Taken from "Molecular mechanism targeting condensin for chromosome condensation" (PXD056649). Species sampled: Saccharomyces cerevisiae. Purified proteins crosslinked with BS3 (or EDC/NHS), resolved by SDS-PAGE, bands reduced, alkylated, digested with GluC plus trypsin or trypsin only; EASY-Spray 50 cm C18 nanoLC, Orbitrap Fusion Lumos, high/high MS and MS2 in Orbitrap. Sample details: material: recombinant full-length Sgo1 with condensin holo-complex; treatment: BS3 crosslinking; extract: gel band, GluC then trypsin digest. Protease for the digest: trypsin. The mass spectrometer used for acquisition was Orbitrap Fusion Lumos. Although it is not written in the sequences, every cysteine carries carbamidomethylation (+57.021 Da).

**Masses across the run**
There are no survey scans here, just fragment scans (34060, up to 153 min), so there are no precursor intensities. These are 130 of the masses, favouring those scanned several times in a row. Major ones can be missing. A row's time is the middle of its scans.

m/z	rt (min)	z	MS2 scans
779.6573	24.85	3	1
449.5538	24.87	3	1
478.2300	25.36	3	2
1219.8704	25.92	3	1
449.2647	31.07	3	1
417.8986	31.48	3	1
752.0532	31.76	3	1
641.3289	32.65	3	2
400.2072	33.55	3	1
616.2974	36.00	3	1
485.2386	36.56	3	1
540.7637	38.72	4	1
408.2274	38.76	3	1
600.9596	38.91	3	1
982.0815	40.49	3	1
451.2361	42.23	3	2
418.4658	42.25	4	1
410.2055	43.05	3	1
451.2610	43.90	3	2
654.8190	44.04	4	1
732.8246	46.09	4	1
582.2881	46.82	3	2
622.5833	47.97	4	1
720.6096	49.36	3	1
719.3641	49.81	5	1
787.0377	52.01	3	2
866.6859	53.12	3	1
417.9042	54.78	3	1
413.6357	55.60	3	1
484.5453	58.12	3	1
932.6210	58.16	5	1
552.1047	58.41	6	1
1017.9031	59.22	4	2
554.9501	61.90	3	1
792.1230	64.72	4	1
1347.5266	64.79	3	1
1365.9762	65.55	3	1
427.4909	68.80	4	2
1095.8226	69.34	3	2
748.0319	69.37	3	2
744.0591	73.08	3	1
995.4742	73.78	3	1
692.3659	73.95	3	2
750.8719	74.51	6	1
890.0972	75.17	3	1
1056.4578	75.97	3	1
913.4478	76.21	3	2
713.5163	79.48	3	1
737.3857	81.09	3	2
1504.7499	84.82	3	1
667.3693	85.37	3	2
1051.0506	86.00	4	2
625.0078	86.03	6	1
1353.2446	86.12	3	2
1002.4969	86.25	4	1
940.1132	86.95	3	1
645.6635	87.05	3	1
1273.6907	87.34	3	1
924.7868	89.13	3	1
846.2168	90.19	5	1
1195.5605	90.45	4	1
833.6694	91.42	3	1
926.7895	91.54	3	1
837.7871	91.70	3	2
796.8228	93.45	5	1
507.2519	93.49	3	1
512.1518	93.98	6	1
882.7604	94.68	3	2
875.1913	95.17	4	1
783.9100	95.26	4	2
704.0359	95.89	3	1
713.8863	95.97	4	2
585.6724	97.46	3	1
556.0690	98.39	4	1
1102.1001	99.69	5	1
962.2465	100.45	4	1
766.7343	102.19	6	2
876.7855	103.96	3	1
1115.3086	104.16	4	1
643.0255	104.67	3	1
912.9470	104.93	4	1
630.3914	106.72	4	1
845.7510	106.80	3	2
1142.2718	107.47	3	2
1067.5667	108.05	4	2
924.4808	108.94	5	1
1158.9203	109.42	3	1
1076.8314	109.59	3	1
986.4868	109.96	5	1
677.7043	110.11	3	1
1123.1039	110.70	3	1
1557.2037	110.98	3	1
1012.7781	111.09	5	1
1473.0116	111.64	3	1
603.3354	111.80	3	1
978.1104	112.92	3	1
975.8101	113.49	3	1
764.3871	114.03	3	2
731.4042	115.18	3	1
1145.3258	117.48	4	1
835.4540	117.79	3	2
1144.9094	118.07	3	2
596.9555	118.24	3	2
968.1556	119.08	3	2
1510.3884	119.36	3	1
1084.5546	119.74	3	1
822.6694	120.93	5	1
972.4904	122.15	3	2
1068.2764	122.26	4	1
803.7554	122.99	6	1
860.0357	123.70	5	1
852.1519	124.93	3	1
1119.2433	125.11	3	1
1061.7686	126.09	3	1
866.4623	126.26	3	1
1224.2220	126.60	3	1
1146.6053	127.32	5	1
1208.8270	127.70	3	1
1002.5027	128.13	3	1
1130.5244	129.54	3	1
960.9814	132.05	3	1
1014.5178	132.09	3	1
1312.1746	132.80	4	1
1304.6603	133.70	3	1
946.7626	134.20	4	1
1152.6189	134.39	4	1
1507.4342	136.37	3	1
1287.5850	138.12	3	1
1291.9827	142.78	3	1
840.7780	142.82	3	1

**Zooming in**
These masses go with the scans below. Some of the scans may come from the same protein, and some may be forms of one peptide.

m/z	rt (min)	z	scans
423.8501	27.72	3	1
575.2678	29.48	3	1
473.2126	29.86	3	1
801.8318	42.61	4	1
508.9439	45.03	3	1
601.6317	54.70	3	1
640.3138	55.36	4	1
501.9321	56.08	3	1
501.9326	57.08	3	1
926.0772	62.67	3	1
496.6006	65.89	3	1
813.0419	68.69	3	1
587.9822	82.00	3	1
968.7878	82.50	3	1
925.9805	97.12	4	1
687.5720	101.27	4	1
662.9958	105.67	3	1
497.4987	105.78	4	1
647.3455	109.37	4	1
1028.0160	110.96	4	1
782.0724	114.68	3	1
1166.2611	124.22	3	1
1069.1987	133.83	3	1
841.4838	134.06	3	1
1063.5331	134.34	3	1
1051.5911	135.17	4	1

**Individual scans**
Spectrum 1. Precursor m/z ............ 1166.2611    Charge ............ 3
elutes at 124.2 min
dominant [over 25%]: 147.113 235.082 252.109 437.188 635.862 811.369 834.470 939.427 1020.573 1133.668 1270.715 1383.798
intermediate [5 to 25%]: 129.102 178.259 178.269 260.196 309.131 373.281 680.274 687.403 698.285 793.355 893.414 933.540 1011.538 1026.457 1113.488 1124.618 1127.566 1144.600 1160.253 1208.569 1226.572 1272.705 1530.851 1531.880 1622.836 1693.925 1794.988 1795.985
Marked peaks: none
Candidate sequences: no peptide assigned
A peptide near this m/z would explain some peaks: NHGQSSSIQSSLM[Oxidation]TNLTYFLHLSVFNAELLK, 3+, precursor 1165.92. Ions: y1 (147.11) | b2 (252.11) | y2 (260.20) | b3 (309.13) | y3 (373.28) | b4 (437.19) | y6 (687.40) | b7 (698.29) | b8 (811.37) | y7 (834.47) | y8 (933.54) | b9 (939.43) | y9 (1020.57) | b10 (1026.46) | b11 (1113.49) | b12 (1226.57) | y11 (1270.72) | y12 (1383.80) | y14 (1693.93) | y15 (1794.99)

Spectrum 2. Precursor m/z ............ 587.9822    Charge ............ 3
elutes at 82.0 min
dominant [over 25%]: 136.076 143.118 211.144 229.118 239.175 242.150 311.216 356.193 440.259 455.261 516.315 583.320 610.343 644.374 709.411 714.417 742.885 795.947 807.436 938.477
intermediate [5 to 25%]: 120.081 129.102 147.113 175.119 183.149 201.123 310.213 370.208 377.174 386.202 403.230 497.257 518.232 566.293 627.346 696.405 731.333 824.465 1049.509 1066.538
Marked peaks: y1 (147.11) | y3 (403.23) | y4 (516.32) | y5 (644.37) | y6 (807.44) | y7 (938.48) | y8 (1066.54) | b2 (242.15) | b3 (356.19) | b4 (455.26) | b5 (583.32) | b6 (696.41) | b7 (824.47) | y1-H2O (129.10) | y3-NH3 (386.20) | y5-NH3 (627.35) | y8-NH3 (1049.51) | b5-NH3 (566.29) | internal QLQ (370.21) | imm. Y (136.08)
Candidate sequences: {"LQNVQLQMYQLQQK": 0.99}

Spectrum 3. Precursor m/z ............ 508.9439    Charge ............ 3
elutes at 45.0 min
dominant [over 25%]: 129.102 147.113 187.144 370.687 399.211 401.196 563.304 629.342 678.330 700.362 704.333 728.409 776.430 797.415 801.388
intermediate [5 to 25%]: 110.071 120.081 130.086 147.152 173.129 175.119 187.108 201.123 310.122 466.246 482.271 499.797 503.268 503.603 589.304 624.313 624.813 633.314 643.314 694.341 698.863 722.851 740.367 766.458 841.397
Marked peaks: y1 (147.11) | y5 (563.30) | y6 (700.36) | y7 (797.42) | y7^2 (399.21) | y12^2 (698.86) | y12^3 (466.25) | b4 (482.27) | b5 (629.34) | b6 (728.41) | b11^2 (633.31) | y1-H2O (129.10) | y1-NH3 (130.09) | b11-H2O^2 (624.31) | precursor-NH3^3 (503.27) | internal SI-CO (173.13) | internal SI (201.12) | imm. H (110.07) | imm. F (120.08) | precursor-NH3^3 iso1 (503.60) | b11-H2O^2 iso1 (624.81)
Candidate sequences: {"KPQQFVPHSESIK": 0.99}

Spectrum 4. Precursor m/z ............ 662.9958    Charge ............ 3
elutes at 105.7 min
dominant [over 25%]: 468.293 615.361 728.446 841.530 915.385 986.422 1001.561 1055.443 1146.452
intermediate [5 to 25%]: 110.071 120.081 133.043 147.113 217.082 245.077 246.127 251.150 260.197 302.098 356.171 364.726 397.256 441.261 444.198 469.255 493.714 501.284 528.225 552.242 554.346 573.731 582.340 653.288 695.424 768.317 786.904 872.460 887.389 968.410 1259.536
Marked peaks: y1 (147.11) | y2 (260.20) | y3 (397.26) | y4 (468.29) | y5 (615.36) | y6 (728.45) | y6^2 (364.73) | y7 (841.53) | y8 (1001.56) | y8^2 (501.28) | y13^2 (786.90) | b2 (245.08) | b3 (302.10) | b5 (552.24) | b6 (653.29) | b7 (768.32) | b8 (915.39) | b9 (986.42) | b9^2 (493.71) | b10 (1146.45) | b10^2 (573.73) | b11 (1259.54) | b9-H2O (968.41) | a2 (217.08) | a8 (887.39) | internal LH (251.15) | internal FAH (356.17) | internal LFAH (469.26) | imm. H (110.07) | imm. F (120.08) | imm. C(cam) (133.04)
Candidate sequences: {"DEGLHTDFACLLFAHLK": 0.99}

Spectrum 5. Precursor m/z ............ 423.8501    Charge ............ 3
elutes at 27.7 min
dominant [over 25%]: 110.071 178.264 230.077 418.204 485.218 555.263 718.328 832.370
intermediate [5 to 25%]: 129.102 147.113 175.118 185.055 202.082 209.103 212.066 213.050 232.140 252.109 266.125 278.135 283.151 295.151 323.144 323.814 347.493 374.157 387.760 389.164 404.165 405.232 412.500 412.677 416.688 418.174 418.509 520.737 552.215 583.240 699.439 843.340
Marked peaks: y1 (175.12) | y2 (232.14) | y4 (418.20) | y5 (555.26) | y5^2 (278.14) | y6 (718.33) | y7 (832.37) | y7^2 (416.69) | y8^2 (485.22) | y8^3 (323.81) | y9^2 (520.74) | y9^3 (347.49) | b2 (230.08) | b5 (552.22) | b2-H2O (212.07) | b2-NH3 (213.05) | a2 (202.08) | precursor-NH3^3 (418.17) | internal AH (209.10) | internal HN (252.11) | internal NAH (323.14) | imm. H (110.07) | precursor-NH3^3 iso1 (418.51)
Candidate sequences: {"DNAHNYHGEGR": 0.99}

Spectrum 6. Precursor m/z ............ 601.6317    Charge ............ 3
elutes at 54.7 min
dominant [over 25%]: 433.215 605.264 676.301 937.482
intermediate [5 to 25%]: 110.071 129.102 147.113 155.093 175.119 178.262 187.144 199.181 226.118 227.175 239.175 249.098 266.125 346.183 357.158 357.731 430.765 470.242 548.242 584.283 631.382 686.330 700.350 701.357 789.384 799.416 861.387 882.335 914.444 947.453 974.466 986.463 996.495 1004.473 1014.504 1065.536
Marked peaks: y1 (175.12) | y3 (346.18) | y4 (433.22) | y5 (548.24) | y6 (605.26) | y7 (676.30) | y8 (789.38) | y10 (947.45) | y11 (1004.47) | b6 (686.33) | b7 (799.42) | b10 (1014.50) | y11-H2O (986.46) | b10-H2O (996.50) | internal PMQ (357.16) | internal PMQL (470.24) | internal PMQLGG (584.28)
Candidate sequences: {"SNKPMQLGGTIAGDSGNR": 0.99}

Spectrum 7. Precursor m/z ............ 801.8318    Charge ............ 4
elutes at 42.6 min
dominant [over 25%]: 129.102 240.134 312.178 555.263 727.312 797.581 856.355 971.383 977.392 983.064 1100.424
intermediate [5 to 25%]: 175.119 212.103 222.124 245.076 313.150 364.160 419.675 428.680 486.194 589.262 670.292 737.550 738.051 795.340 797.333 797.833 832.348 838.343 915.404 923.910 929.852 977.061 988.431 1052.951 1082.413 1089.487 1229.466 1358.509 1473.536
Marked peaks: y1 (175.12) | y2 (312.18) | y4 (555.26) | y5 (670.29) | y6 (727.31) | y6^2 (364.16) | y7 (856.36) | y7^2 (428.68) | y8 (971.38) | y8^2 (486.19) | y9 (1100.42) | y10 (1229.47) | y11 (1358.51) | y12 (1473.54) | y16^2 (929.85) | y25^3 (983.06) | y25^4 (737.55) | b9 (1089.49) | b16^2 (923.91) | b17^2 (988.43) | b18^2 (1052.95) | y7-H2O (838.34) | y7-H2O^2 (419.68) | y9-H2O (1082.41) | b2-H2O (240.13) | b16-NH3^2 (915.40) | precursor-H2O^4 (797.33) | precursor-NH3^4 (797.58) | internal PN (212.10) | internal DE (245.08) | internal PNT (313.15) | internal PNTFE (589.26) | precursor-NH3^4 iso1 (797.83)
Candidate sequences: {"EKPNTFEQDKEGEQADEEEDEGDNEHR": 0.98}

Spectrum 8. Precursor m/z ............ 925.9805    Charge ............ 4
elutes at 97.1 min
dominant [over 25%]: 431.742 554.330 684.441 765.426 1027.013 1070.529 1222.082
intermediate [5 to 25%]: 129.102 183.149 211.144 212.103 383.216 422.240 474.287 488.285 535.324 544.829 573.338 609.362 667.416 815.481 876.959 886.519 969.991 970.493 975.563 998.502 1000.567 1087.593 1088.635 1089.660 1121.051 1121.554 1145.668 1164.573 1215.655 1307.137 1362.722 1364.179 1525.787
Marked peaks: none
Candidate sequences: unknown

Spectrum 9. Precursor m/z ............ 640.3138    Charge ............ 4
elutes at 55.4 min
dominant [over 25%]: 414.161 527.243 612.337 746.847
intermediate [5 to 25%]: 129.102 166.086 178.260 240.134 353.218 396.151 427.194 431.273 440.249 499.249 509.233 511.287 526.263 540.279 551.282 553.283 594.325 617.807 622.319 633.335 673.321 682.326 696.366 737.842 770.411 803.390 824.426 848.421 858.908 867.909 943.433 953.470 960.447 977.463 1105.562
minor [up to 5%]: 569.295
Marked peaks: y3 (431.27) | y5 (633.34) | y7 (848.42) | y8 (977.46) | y9 (1105.56) | y9^2 (553.28) | y10^2 (617.81) | y11^2 (682.33) | y12^2 (746.85) | y13^2 (803.39) | y14^2 (867.91) | y16^2 (960.45) | b5 (540.28) | b7 (696.37) | b8 (824.43) | b9 (953.47) | y1-H2O (129.10) | y11-H2O^2 (673.32) | y12-H2O^2 (737.84) | y14-H2O^2 (858.91) | b6-NH3 (622.32) | internal PSQN (427.19) | internal PSQNV (526.26)
Candidate sequences: {"IPSQNVGQELEEEKESQSDQRK": 0.99}

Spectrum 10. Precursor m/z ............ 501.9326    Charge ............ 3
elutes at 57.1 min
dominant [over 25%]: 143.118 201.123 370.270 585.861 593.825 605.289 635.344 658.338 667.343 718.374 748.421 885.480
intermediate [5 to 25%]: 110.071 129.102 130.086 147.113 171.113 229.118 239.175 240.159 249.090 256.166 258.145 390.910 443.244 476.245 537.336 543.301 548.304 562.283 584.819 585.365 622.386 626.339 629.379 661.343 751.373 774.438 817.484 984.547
Marked peaks: y1 (147.11) | y5 (548.30) | y7 (748.42) | y8 (885.48) | y8^2 (443.24) | y9 (984.55) | y10^2 (543.30) | y11^2 (593.83) | y12^2 (667.34) | b2 (171.11) | y1-H2O (129.10) | y1-NH3 (130.09) | y2-NH3 (258.15) | y11-H2O^2 (584.82) | y12-CH4SO^2 (635.34) | y12-H2O^2 (658.34) | a2 (143.12) | internal TV (201.12) | internal M[Oxidation]T (249.09) | imm. H (110.07)
Candidate sequences: {"GLM[Oxidation]TTVHSLTATQK": 0.99}

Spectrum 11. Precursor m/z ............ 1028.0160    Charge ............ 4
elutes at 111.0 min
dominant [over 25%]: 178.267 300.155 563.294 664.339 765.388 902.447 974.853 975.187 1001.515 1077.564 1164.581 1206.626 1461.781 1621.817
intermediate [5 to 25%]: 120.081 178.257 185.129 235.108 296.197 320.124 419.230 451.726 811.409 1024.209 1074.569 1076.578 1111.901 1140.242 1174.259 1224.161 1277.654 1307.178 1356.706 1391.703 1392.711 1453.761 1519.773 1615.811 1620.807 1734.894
Marked peaks: y4 (563.29) | y5 (664.34) | y6 (765.39) | y7 (902.45) | y7^2 (451.73) | y8 (1001.52) | y9 (1164.58) | y10 (1277.65) | y11 (1391.70) | y12 (1519.77) | y13 (1620.81) | y22^2 (1307.18) | y23^2 (1356.71) | y25^2 (1461.78) | y25^3 (974.85) | b2 (185.13) | b3 (300.16) | internal DFG (320.12) | imm. F (120.08) | y25^3 iso1 (975.19) | y11 iso1 (1392.71) | y13 iso1 (1621.82)
Candidate sequences: {"LADFGSTSTCFPIVTTHQDIALLTQNIYVHTTPQYR": 0.90}

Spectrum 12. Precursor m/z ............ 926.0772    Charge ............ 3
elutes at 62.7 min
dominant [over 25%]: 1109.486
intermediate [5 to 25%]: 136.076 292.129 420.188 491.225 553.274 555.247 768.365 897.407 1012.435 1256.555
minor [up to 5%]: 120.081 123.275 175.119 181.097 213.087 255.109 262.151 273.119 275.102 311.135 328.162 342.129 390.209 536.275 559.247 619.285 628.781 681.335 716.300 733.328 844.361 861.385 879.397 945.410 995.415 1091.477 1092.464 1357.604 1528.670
Marked peaks: y1 (175.12) | y2 (262.15) | y3 (390.21) | y4 (553.27) | y5 (681.34) | y6 (768.37) | y7 (897.41) | y8 (1012.44) | y9 (1109.49) | y9^2 (555.25) | y10 (1256.56) | y10^2 (628.78) | y11 (1357.60) | y13 (1528.67) | y15^2 (879.40) | b2 (292.13) | b3 (420.19) | b4 (491.23) | b5 (619.29) | b6 (733.33) | b7 (861.39) | y8-NH3 (995.42) | y9-H2O (1091.48) | y9-NH3 (1092.46) | b2-NH3 (275.10) | b6-NH3 (716.30) | b7-NH3 (844.36) | b8-NH3 (945.41) | internal PD (213.09) | internal GNT-H2O (255.11) | internal GNT (273.12) | internal QQA (328.16) | internal PDE (342.13) | imm. F (120.08) | imm. Y (136.08)
Candidate sequences: {"YQQAQNQTGTQGNTFPDESQYQSR": 0.99}

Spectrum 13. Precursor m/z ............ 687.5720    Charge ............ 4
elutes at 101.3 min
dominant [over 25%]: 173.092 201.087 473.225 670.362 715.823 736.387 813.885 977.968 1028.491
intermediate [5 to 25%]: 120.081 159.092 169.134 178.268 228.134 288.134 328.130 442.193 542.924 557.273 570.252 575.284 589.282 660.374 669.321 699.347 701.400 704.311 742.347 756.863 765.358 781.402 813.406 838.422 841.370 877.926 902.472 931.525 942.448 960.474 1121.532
Marked peaks: y4 (589.28) | y5 (704.31) | y6 (841.37) | y11^2 (699.35) | y12^2 (756.86) | y13^2 (813.41) | y14^2 (877.93) | y15^2 (942.45) | y16^2 (977.97) | y17^2 (1028.49) | y18^2 (1121.53) | b2 (201.09) | a2 (173.09) | internal WT (288.13) | imm. F (120.08) | imm. W (159.09)
Candidate sequences: {"AEASFWTAEEIDLSKDIHDWNNR": 0.99}

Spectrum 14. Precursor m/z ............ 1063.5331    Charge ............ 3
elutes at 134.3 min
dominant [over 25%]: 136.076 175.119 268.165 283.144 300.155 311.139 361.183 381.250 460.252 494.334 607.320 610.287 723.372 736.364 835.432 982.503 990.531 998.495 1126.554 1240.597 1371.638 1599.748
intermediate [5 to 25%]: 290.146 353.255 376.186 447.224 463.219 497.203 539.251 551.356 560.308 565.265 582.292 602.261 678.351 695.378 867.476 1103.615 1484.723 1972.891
Marked peaks: y1 (175.12) | y2 (290.15) | y3 (361.18) | y4 (460.25) | y5 (607.32) | y6 (736.36) | y7 (835.43) | y8 (998.50) | y9 (1126.55) | y10 (1240.60) | y11 (1371.64) | y12 (1484.72) | y13 (1599.75) | y17 (1972.89) | b2 (311.14) | b4 (539.25) | b5 (610.29) | b6 (723.37) | b9 (990.53) | b10 (1103.62) | a2 (283.14) | a5 (582.29) | a6 (695.38) | internal PVA (268.17) | internal LDA (300.16) | internal FLD (376.19) | internal ALPV (381.25) | internal FLDA (447.22) | internal PVALL (494.33) | internal PVALLG (551.36) | imm. Y (136.08)
Candidate sequences: {"YFLDALPVALLGMNADLMNQYVEFVADR": 0.99}

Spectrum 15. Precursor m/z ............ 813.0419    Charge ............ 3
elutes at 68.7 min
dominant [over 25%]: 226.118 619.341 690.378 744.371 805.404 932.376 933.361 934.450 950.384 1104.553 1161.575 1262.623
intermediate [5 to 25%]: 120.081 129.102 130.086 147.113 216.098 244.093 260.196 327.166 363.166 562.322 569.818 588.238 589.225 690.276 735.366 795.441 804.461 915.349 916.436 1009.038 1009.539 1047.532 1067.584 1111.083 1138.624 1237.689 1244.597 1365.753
Marked peaks: y1 (147.11) | y2 (260.20) | y6 (562.32) | y7 (619.34) | y8 (690.38) | y9 (805.40) | y10 (934.45) | y11 (1047.53) | y12 (1104.55) | y13 (1161.58) | y14 (1262.62) | y16^2 (744.37) | y19^2 (916.44) | b2 (216.10) | b3 (363.17) | b8 (950.38) | y1-H2O (129.10) | y1-NH3 (130.09) | y16-H2O^2 (735.37) | b5-H2O (588.24) | b5-NH3 (589.23) | b6-NH3 (690.28) | b8-H2O (932.38) | b8-NH3 (933.36) | internal PQ (226.12) | internal QD (244.09) | internal PQT (327.17) | imm. F (120.08)
Candidate sequences: {"QSFQDTNEPQTGGIEDAGGSGTIK": 0.99}

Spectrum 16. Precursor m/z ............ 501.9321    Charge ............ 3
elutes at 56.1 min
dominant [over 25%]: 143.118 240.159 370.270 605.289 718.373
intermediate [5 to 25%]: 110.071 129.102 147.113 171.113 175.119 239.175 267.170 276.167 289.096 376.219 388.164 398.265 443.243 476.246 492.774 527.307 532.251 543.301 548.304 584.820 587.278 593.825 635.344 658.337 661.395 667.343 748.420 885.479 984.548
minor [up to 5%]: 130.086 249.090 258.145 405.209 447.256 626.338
The same precursor as scan 10. Shared peaks include that scan's y5, y7, y8, y8^2, y9, y10^2, y11^2 and y12^2.
Marked peaks: y1 (147.11) | y3 (376.22) | y4 (447.26) | y5 (548.30) | y7 (748.42) | y8 (885.48) | y8^2 (443.24) | y9 (984.55) | y9^2 (492.77) | y10^2 (543.30) | y11^2 (593.83) | y12^2 (667.34) | b2 (171.11) | y1-H2O (129.10) | y1-NH3 (130.09) | y2-NH3 (258.15) | y11-H2O^2 (584.82) | y12-CH4SO^2 (635.34) | y12-H2O^2 (658.34) | a2 (143.12) | imm. H (110.07)
Candidate sequences: {"GLM[Oxidation]TTVHSLTATQK": 0.99}

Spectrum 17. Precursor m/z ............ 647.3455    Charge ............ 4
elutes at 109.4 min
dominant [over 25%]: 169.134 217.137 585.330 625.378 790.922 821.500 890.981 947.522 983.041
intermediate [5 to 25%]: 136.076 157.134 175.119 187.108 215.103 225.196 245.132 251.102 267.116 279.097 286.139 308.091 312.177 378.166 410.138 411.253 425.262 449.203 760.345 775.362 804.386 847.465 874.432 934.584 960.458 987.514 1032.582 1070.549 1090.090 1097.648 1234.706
Marked peaks: y1 (175.12) | y2 (312.18) | y3 (425.26) | y5 (625.38) | y7 (821.50) | y7^2 (411.25) | y8 (934.58) | y9 (1097.65) | y10 (1234.71) | y13^2 (790.92) | y14^2 (847.47) | y15^2 (890.98) | y16^2 (947.52) | y17^2 (983.04) | y18^2 (1032.58) | y19^2 (1090.09) | b2 (245.13) | b15-H2O^2 (874.43) | a2 (217.14) | internal VS (187.11) | internal DV (215.10) | internal YD-CO (251.10) | internal YD (279.10) | internal DVA (286.14) | internal YDV (378.17) | internal MYD (410.14) | internal YDVA (449.20) | imm. Y (136.08)
Candidate sequences: {"IMYDVALSISQMHYLPVSLIHR": 0.99}

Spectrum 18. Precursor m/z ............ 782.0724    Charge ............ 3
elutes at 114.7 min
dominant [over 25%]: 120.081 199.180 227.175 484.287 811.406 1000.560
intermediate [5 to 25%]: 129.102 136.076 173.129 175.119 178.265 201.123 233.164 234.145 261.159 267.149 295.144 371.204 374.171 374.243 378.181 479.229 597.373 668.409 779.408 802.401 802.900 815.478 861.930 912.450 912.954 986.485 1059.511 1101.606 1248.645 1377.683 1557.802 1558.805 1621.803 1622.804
Marked peaks: y2 (234.15) | y3 (371.20) | y4 (484.29) | y5 (597.37) | y6 (668.41) | y7 (815.48) | y9 (1000.56) | y10 (1101.61) | y11 (1248.65) | y12 (1377.68) | y14 (1621.80) | y14^2 (811.41) | y15^2 (861.93) | y16^2 (912.45) | b2 (227.18) | b3 (374.24) | y1-H2O (129.10) | y14-CH4SO (1557.80) | y14-CH4SO^2 (779.41) | y14-H2O^2 (802.40) | y14-NH3^2 (802.90) | a2 (199.18) | internal LF-CO (233.16) | internal LF (261.16) | internal FF-CO (267.15) | internal FF (295.14) | internal PFE (374.17) | imm. F (120.08) | y16^2 iso1 (912.95) | y14-CH4SO iso1 (1558.81) | y14 iso1 (1622.80)
Candidate sequences: {"LLFFTTPFEM[Oxidation]TGQFAILHSK": 0.99}

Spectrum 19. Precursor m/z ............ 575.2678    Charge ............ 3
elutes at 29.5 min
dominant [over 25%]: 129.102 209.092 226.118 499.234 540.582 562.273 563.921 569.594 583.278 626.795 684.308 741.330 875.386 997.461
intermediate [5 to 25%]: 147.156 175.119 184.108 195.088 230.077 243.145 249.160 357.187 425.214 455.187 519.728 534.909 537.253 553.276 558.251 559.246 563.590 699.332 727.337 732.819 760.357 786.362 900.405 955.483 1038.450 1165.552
Marked peaks: y1 (175.12) | y3 (425.21) | y4 (562.27) | y5 (699.33) | y6 (786.36) | y7 (900.41) | y8 (997.46) | y8^2 (499.23) | y10 (1165.55) | y10^2 (583.28) | y11^2 (626.80) | y12^2 (684.31) | y13^2 (741.33) | y14^3 (537.25) | b2 (243.15) | b3 (357.19) | b5 (559.25) | b7 (727.34) | y13-NH3^2 (732.82) | b2-NH3 (226.12) | b4-NH3 (455.19) | precursor-NH3^3 (569.59) | internal ND (230.08)
Candidate sequences: {"NKNDSPAPNSHHSYR": 0.99}

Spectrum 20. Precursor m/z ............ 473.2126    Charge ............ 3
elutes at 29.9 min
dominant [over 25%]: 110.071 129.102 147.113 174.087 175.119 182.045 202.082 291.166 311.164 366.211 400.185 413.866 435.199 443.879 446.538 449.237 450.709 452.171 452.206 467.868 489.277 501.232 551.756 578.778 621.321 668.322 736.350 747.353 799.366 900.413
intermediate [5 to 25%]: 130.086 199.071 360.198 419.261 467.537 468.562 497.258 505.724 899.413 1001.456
Marked peaks: y1 (175.12) | y3 (360.20) | y4 (497.26) | y6 (668.32) | y7 (799.37) | y7^2 (400.19) | y8 (900.41) | y8^2 (450.71) | y9 (1001.46) | y9^2 (501.23) | y10^2 (551.76) | y12^3 (435.20) | b2 (202.08) | a2 (174.09) | precursor-NH3^3 (467.54) | imm. H (110.07) | precursor-NH3^3 iso1 (467.87)
Candidate sequences: {"NSNTTTMGNHNAR": 0.99}
Probably mixed in: DM[Oxidation]KEYDSDKGSK, 3+, precursor 473.54. Ions: y1 (147.11) | y3 (291.17) | y4 (419.26) | y6 (621.32) | y7 (736.35) | y8 (899.41)

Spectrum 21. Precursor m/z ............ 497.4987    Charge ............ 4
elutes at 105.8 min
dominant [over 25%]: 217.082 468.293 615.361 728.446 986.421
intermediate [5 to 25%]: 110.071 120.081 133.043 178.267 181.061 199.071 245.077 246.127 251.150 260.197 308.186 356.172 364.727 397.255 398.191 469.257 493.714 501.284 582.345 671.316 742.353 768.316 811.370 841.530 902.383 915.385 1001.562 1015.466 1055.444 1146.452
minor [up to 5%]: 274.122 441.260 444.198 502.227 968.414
The same neutral mass as scan 4, at another charge and at about the same time. The peaks in common include that scan's y3, y4, y5, y6, y6^2, y7, y8 and y8^2.
Marked peaks: y2 (260.20) | y3 (397.26) | y4 (468.29) | y5 (615.36) | y5^2 (308.19) | y6 (728.45) | y6^2 (364.73) | y7 (841.53) | y8 (1001.56) | y8^2 (501.28) | b2 (245.08) | b7 (768.32) | b8 (915.39) | b9 (986.42) | b9^2 (493.71) | b10 (1146.45) | b9-H2O (968.41) | a2 (217.08) | internal CL-CO (246.13) | internal LH (251.15) | internal CL (274.12) | internal FAH (356.17) | internal LFAH (469.26) | imm. H (110.07) | imm. F (120.08) | imm. C(cam) (133.04)
Candidate sequences: {"DEGLHTDFACLLFAHLK": 0.99}

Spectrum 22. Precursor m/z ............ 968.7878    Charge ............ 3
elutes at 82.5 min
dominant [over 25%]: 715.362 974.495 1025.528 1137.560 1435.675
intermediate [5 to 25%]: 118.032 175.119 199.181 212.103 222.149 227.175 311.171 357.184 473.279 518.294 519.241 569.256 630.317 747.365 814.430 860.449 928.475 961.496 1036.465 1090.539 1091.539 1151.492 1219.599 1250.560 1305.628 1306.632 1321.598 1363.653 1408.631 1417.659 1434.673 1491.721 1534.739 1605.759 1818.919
Marked peaks: y4 (519.24) | y6 (715.36) | y7 (814.43) | y8 (928.48) | y9 (1025.53) | b2 (227.18) | b8 (974.50) | b9 (1137.56) | b11 (1363.65) | b12 (1491.72) | b13 (1605.76) | a2 (199.18) | internal NP (212.10) | internal PNV (311.17) | internal PVDQE (569.26)
Candidate sequences: {"LLVDDRFDYPEQNCNPNVPVDQEK": 0.90}

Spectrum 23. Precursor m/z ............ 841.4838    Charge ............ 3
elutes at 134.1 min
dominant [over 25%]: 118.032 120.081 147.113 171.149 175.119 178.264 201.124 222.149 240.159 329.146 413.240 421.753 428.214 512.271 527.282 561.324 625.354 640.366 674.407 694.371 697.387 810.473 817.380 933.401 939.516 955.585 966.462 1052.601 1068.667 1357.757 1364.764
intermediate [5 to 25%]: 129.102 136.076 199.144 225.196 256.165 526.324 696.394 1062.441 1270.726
Marked peaks: y1 (147.11) | y5 (561.32) | y6 (674.41) | y8^2 (421.75) | y9 (955.59) | y10 (1068.67) | y12 (1270.73) | y13 (1357.76) | b2 (199.14) | b4 (428.21) | b5 (527.28) | b6 (640.37) | b7 (697.39) | b8 (810.47) | b9 (939.52) | b10 (1052.60) | y1-H2O (129.10) | y2-NH3 (201.12) | y8-NH3^2 (413.24) | y10-NH3^2 (526.32) | a2 (171.15) | internal VND (329.15) | internal PAITE (512.27) | internal PAITEL (625.35)
Candidate sequences: {"VVNDVIGIELLSDSLLPAITELAK": 0.99}

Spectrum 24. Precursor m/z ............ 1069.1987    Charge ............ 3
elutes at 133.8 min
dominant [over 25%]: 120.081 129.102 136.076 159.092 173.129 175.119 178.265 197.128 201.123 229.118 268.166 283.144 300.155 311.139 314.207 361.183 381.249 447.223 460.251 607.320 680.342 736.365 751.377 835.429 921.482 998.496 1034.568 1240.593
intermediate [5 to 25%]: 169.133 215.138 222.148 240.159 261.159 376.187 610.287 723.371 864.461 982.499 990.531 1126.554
Marked peaks: y1 (175.12) | y3 (361.18) | y4 (460.25) | y5 (607.32) | y6 (736.37) | y7 (835.43) | y8 (998.50) | y9 (1126.55) | y10 (1240.59) | b2 (311.14) | b5 (610.29) | b6 (723.37) | b9 (990.53) | a2 (283.14) | internal PV-CO (169.13) | internal PV (197.13) | internal LD-CO (201.12) | internal LD (229.12) | internal FL (261.16) | internal PVA (268.17) | internal LDA (300.16) | internal FLD (376.19) | internal ALPV (381.25) | internal FLDA (447.22) | imm. F (120.08) | imm. Y (136.08)
Candidate sequences: {"YFLDALPVALLGMNADLM[Oxidation]NQYVEFVADR picked at isotope +1": 0.60, "YFLDALPVALLGM[Oxidation]NADLMNQYVEFVADR picked at isotope +1": 0.25}
The peaks do not settle the modification site.

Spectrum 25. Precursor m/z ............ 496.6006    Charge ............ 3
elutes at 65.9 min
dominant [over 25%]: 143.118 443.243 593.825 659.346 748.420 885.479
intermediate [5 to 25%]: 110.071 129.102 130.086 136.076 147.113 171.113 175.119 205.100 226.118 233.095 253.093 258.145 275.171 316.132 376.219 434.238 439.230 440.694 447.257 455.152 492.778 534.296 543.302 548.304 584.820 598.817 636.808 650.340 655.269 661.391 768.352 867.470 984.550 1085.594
Compared with scan 16, the neutral mass is about 15.99 Da lighter. Recurring here: scan 16's y5, y7, y8, y8^2, y9, y9^2, y10^2 and y11^2. Shifted by that mass, divided by the ion's charge: that scan's y12^2 to 659.35.
Marked peaks: y1 (147.11) | y2 (275.17) | y3 (376.22) | y4 (447.26) | y5 (548.30) | y6 (661.39) | y7 (748.42) | y8 (885.48) | y8^2 (443.24) | y9 (984.55) | y9^2 (492.78) | y10 (1085.59) | y10^2 (543.30) | y11^2 (593.83) | y12^2 (659.35) | b2 (171.11) | y1-H2O (129.10) | y1-NH3 (130.09) | y2-NH3 (258.15) | y8-H2O (867.47) | y8-H2O^2 (434.24) | y10-H2O^2 (534.30) | y11-H2O^2 (584.82) | y12-H2O^2 (650.34) | a2 (143.12) | internal MT-CO (205.10) | internal MT (233.10) | internal TTVH (439.23) | imm. H (110.07)
Candidate sequences: {"GLMTTVHSLTATQK": 0.99}

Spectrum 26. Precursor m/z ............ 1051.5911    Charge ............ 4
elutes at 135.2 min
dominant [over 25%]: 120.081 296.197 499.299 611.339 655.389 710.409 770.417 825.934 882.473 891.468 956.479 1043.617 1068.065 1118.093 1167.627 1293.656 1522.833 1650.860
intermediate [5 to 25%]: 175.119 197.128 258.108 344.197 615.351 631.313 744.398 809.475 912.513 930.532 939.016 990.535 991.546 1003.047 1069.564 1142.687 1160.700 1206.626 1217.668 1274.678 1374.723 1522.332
Marked peaks: y1 (175.12) | y4 (499.30) | y6 (655.39) | y7 (770.42) | y9 (956.48) | y10 (1069.56) | y11 (1206.63) | y12 (1293.66) | y15 (1650.86) | y15^2 (825.93) | y16^2 (882.47) | y17^2 (939.02) | y18^2 (1003.05) | y20^2 (1118.09) | y21^2 (1167.63) | y23^2 (1274.68) | y25^2 (1374.72) | y28^2 (1522.33) | b11 (1160.70) | b3-H2O (344.20) | b6-H2O (615.35) | b9-H2O (930.53) | b10-H2O (1043.62) | b11-H2O (1142.69) | internal VP (197.13) | internal EQ (258.11) | internal VPV (296.20) | internal PVVSLD (611.34) | imm. F (120.08) | y28^2 iso1 (1522.83)
Candidate sequences: {"FTILSALTTLVPVVSLDVVTEQLLPFISHLADDGVPNIR": 0.90}

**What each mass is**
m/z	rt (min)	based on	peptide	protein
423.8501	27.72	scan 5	DNAHNYHGEGR	MAG2
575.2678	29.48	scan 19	NKNDSPAPNSHHSYR	AKL1
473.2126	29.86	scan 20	NSNTTTMGNHNAR	KCS1
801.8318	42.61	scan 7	EKPNTFEQDKEGEQADEEEDEGDNEHR	KCS1
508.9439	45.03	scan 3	KPQQFVPHSESIK	KCS1
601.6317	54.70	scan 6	SNKPMQLGGTIAGDSGNR	AKL1
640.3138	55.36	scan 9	IPSQNVGQELEEEKESQSDQRK	AKL1
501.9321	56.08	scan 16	GLM[Oxidation]TTVHSLTATQK	TDH3
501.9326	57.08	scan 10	GLM[Oxidation]TTVHSLTATQK	TDH3
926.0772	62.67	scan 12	YQQAQNQTGTQGNTFPDESQYQSR	AKL1
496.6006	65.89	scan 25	GLMTTVHSLTATQK	TDH3
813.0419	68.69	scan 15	QSFQDTNEPQTGGIEDAGGSGTIK	AKL1
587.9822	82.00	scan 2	LQNVQLQMYQLQQK	AKL1
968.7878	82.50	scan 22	LLVDDRFDYPEQNCNPNVPVDQEK	MAG2
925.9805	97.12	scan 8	no label	-
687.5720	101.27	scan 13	AEASFWTAEEIDLSKDIHDWNNR	RNR2
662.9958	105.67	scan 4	DEGLHTDFACLLFAHLK	RNR2
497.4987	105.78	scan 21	DEGLHTDFACLLFAHLK	RNR2
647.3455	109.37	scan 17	IMYDVALSISQMHYLPVSLIHR	AKL1
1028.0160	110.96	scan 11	LADFGSTSTCFPIVTTHQDIALLTQNIYVHTTPQYR	AKL1
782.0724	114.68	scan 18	LLFFTTPFEM[Oxidation]TGQFAILHSK	AKL1
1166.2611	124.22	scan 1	no label	-
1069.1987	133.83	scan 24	YFLDALPVALLGMNADLM[Oxidation]NQYVEFVADR picked at isotope +1 (site uncertain)	RNR2
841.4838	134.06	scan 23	VVNDVIGIELLSDSLLPAITELAK	TPD3
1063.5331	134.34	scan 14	YFLDALPVALLGMNADLMNQYVEFVADR	RNR2
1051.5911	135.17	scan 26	FTILSALTTLVPVVSLDVVTEQLLPFISHLADDGVPNIR	TPD3

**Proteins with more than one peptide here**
- Scans 2, 6, 9, 11, 12, 15, 17, 18 and 19: 9 peptides of Serine/threonine-protein kinase AKL1 (AKL1, P38080). These scans cover residues 159-180, 197-232, 261-280, 348-361, 405-426, 596-619, 648-665, 810-833 and 981-995 of its 1108 residues.
- Scans 3, 7 and 20: 3 peptides of Inositol hexakisphosphate kinase 1 (KCS1, Q12494). These scans cover residues 281-320 and 565-577 of its 1050 residues.
- Scans 4, 13, 14, 21 and 24: 3 peptides of Ribonucleoside-diphosphate reductase small chain 1 (RNR2, P09938). These scans cover residues 103-125, 272-288 and 310-337 of its 399 residues.
- Scans 5 and 22: 2 peptides of E3 ubiquitin-protein ligase MAG2 (MAG2, Q06436). These scans cover residues 55-65 and 160-183 of its 670 residues.
- Scans 23 and 26: 2 peptides of Protein phosphatase PP2A regulatory subunit A (TPD3, P31383). These scans cover residues 425-448 and 536-574 of its 635 residues.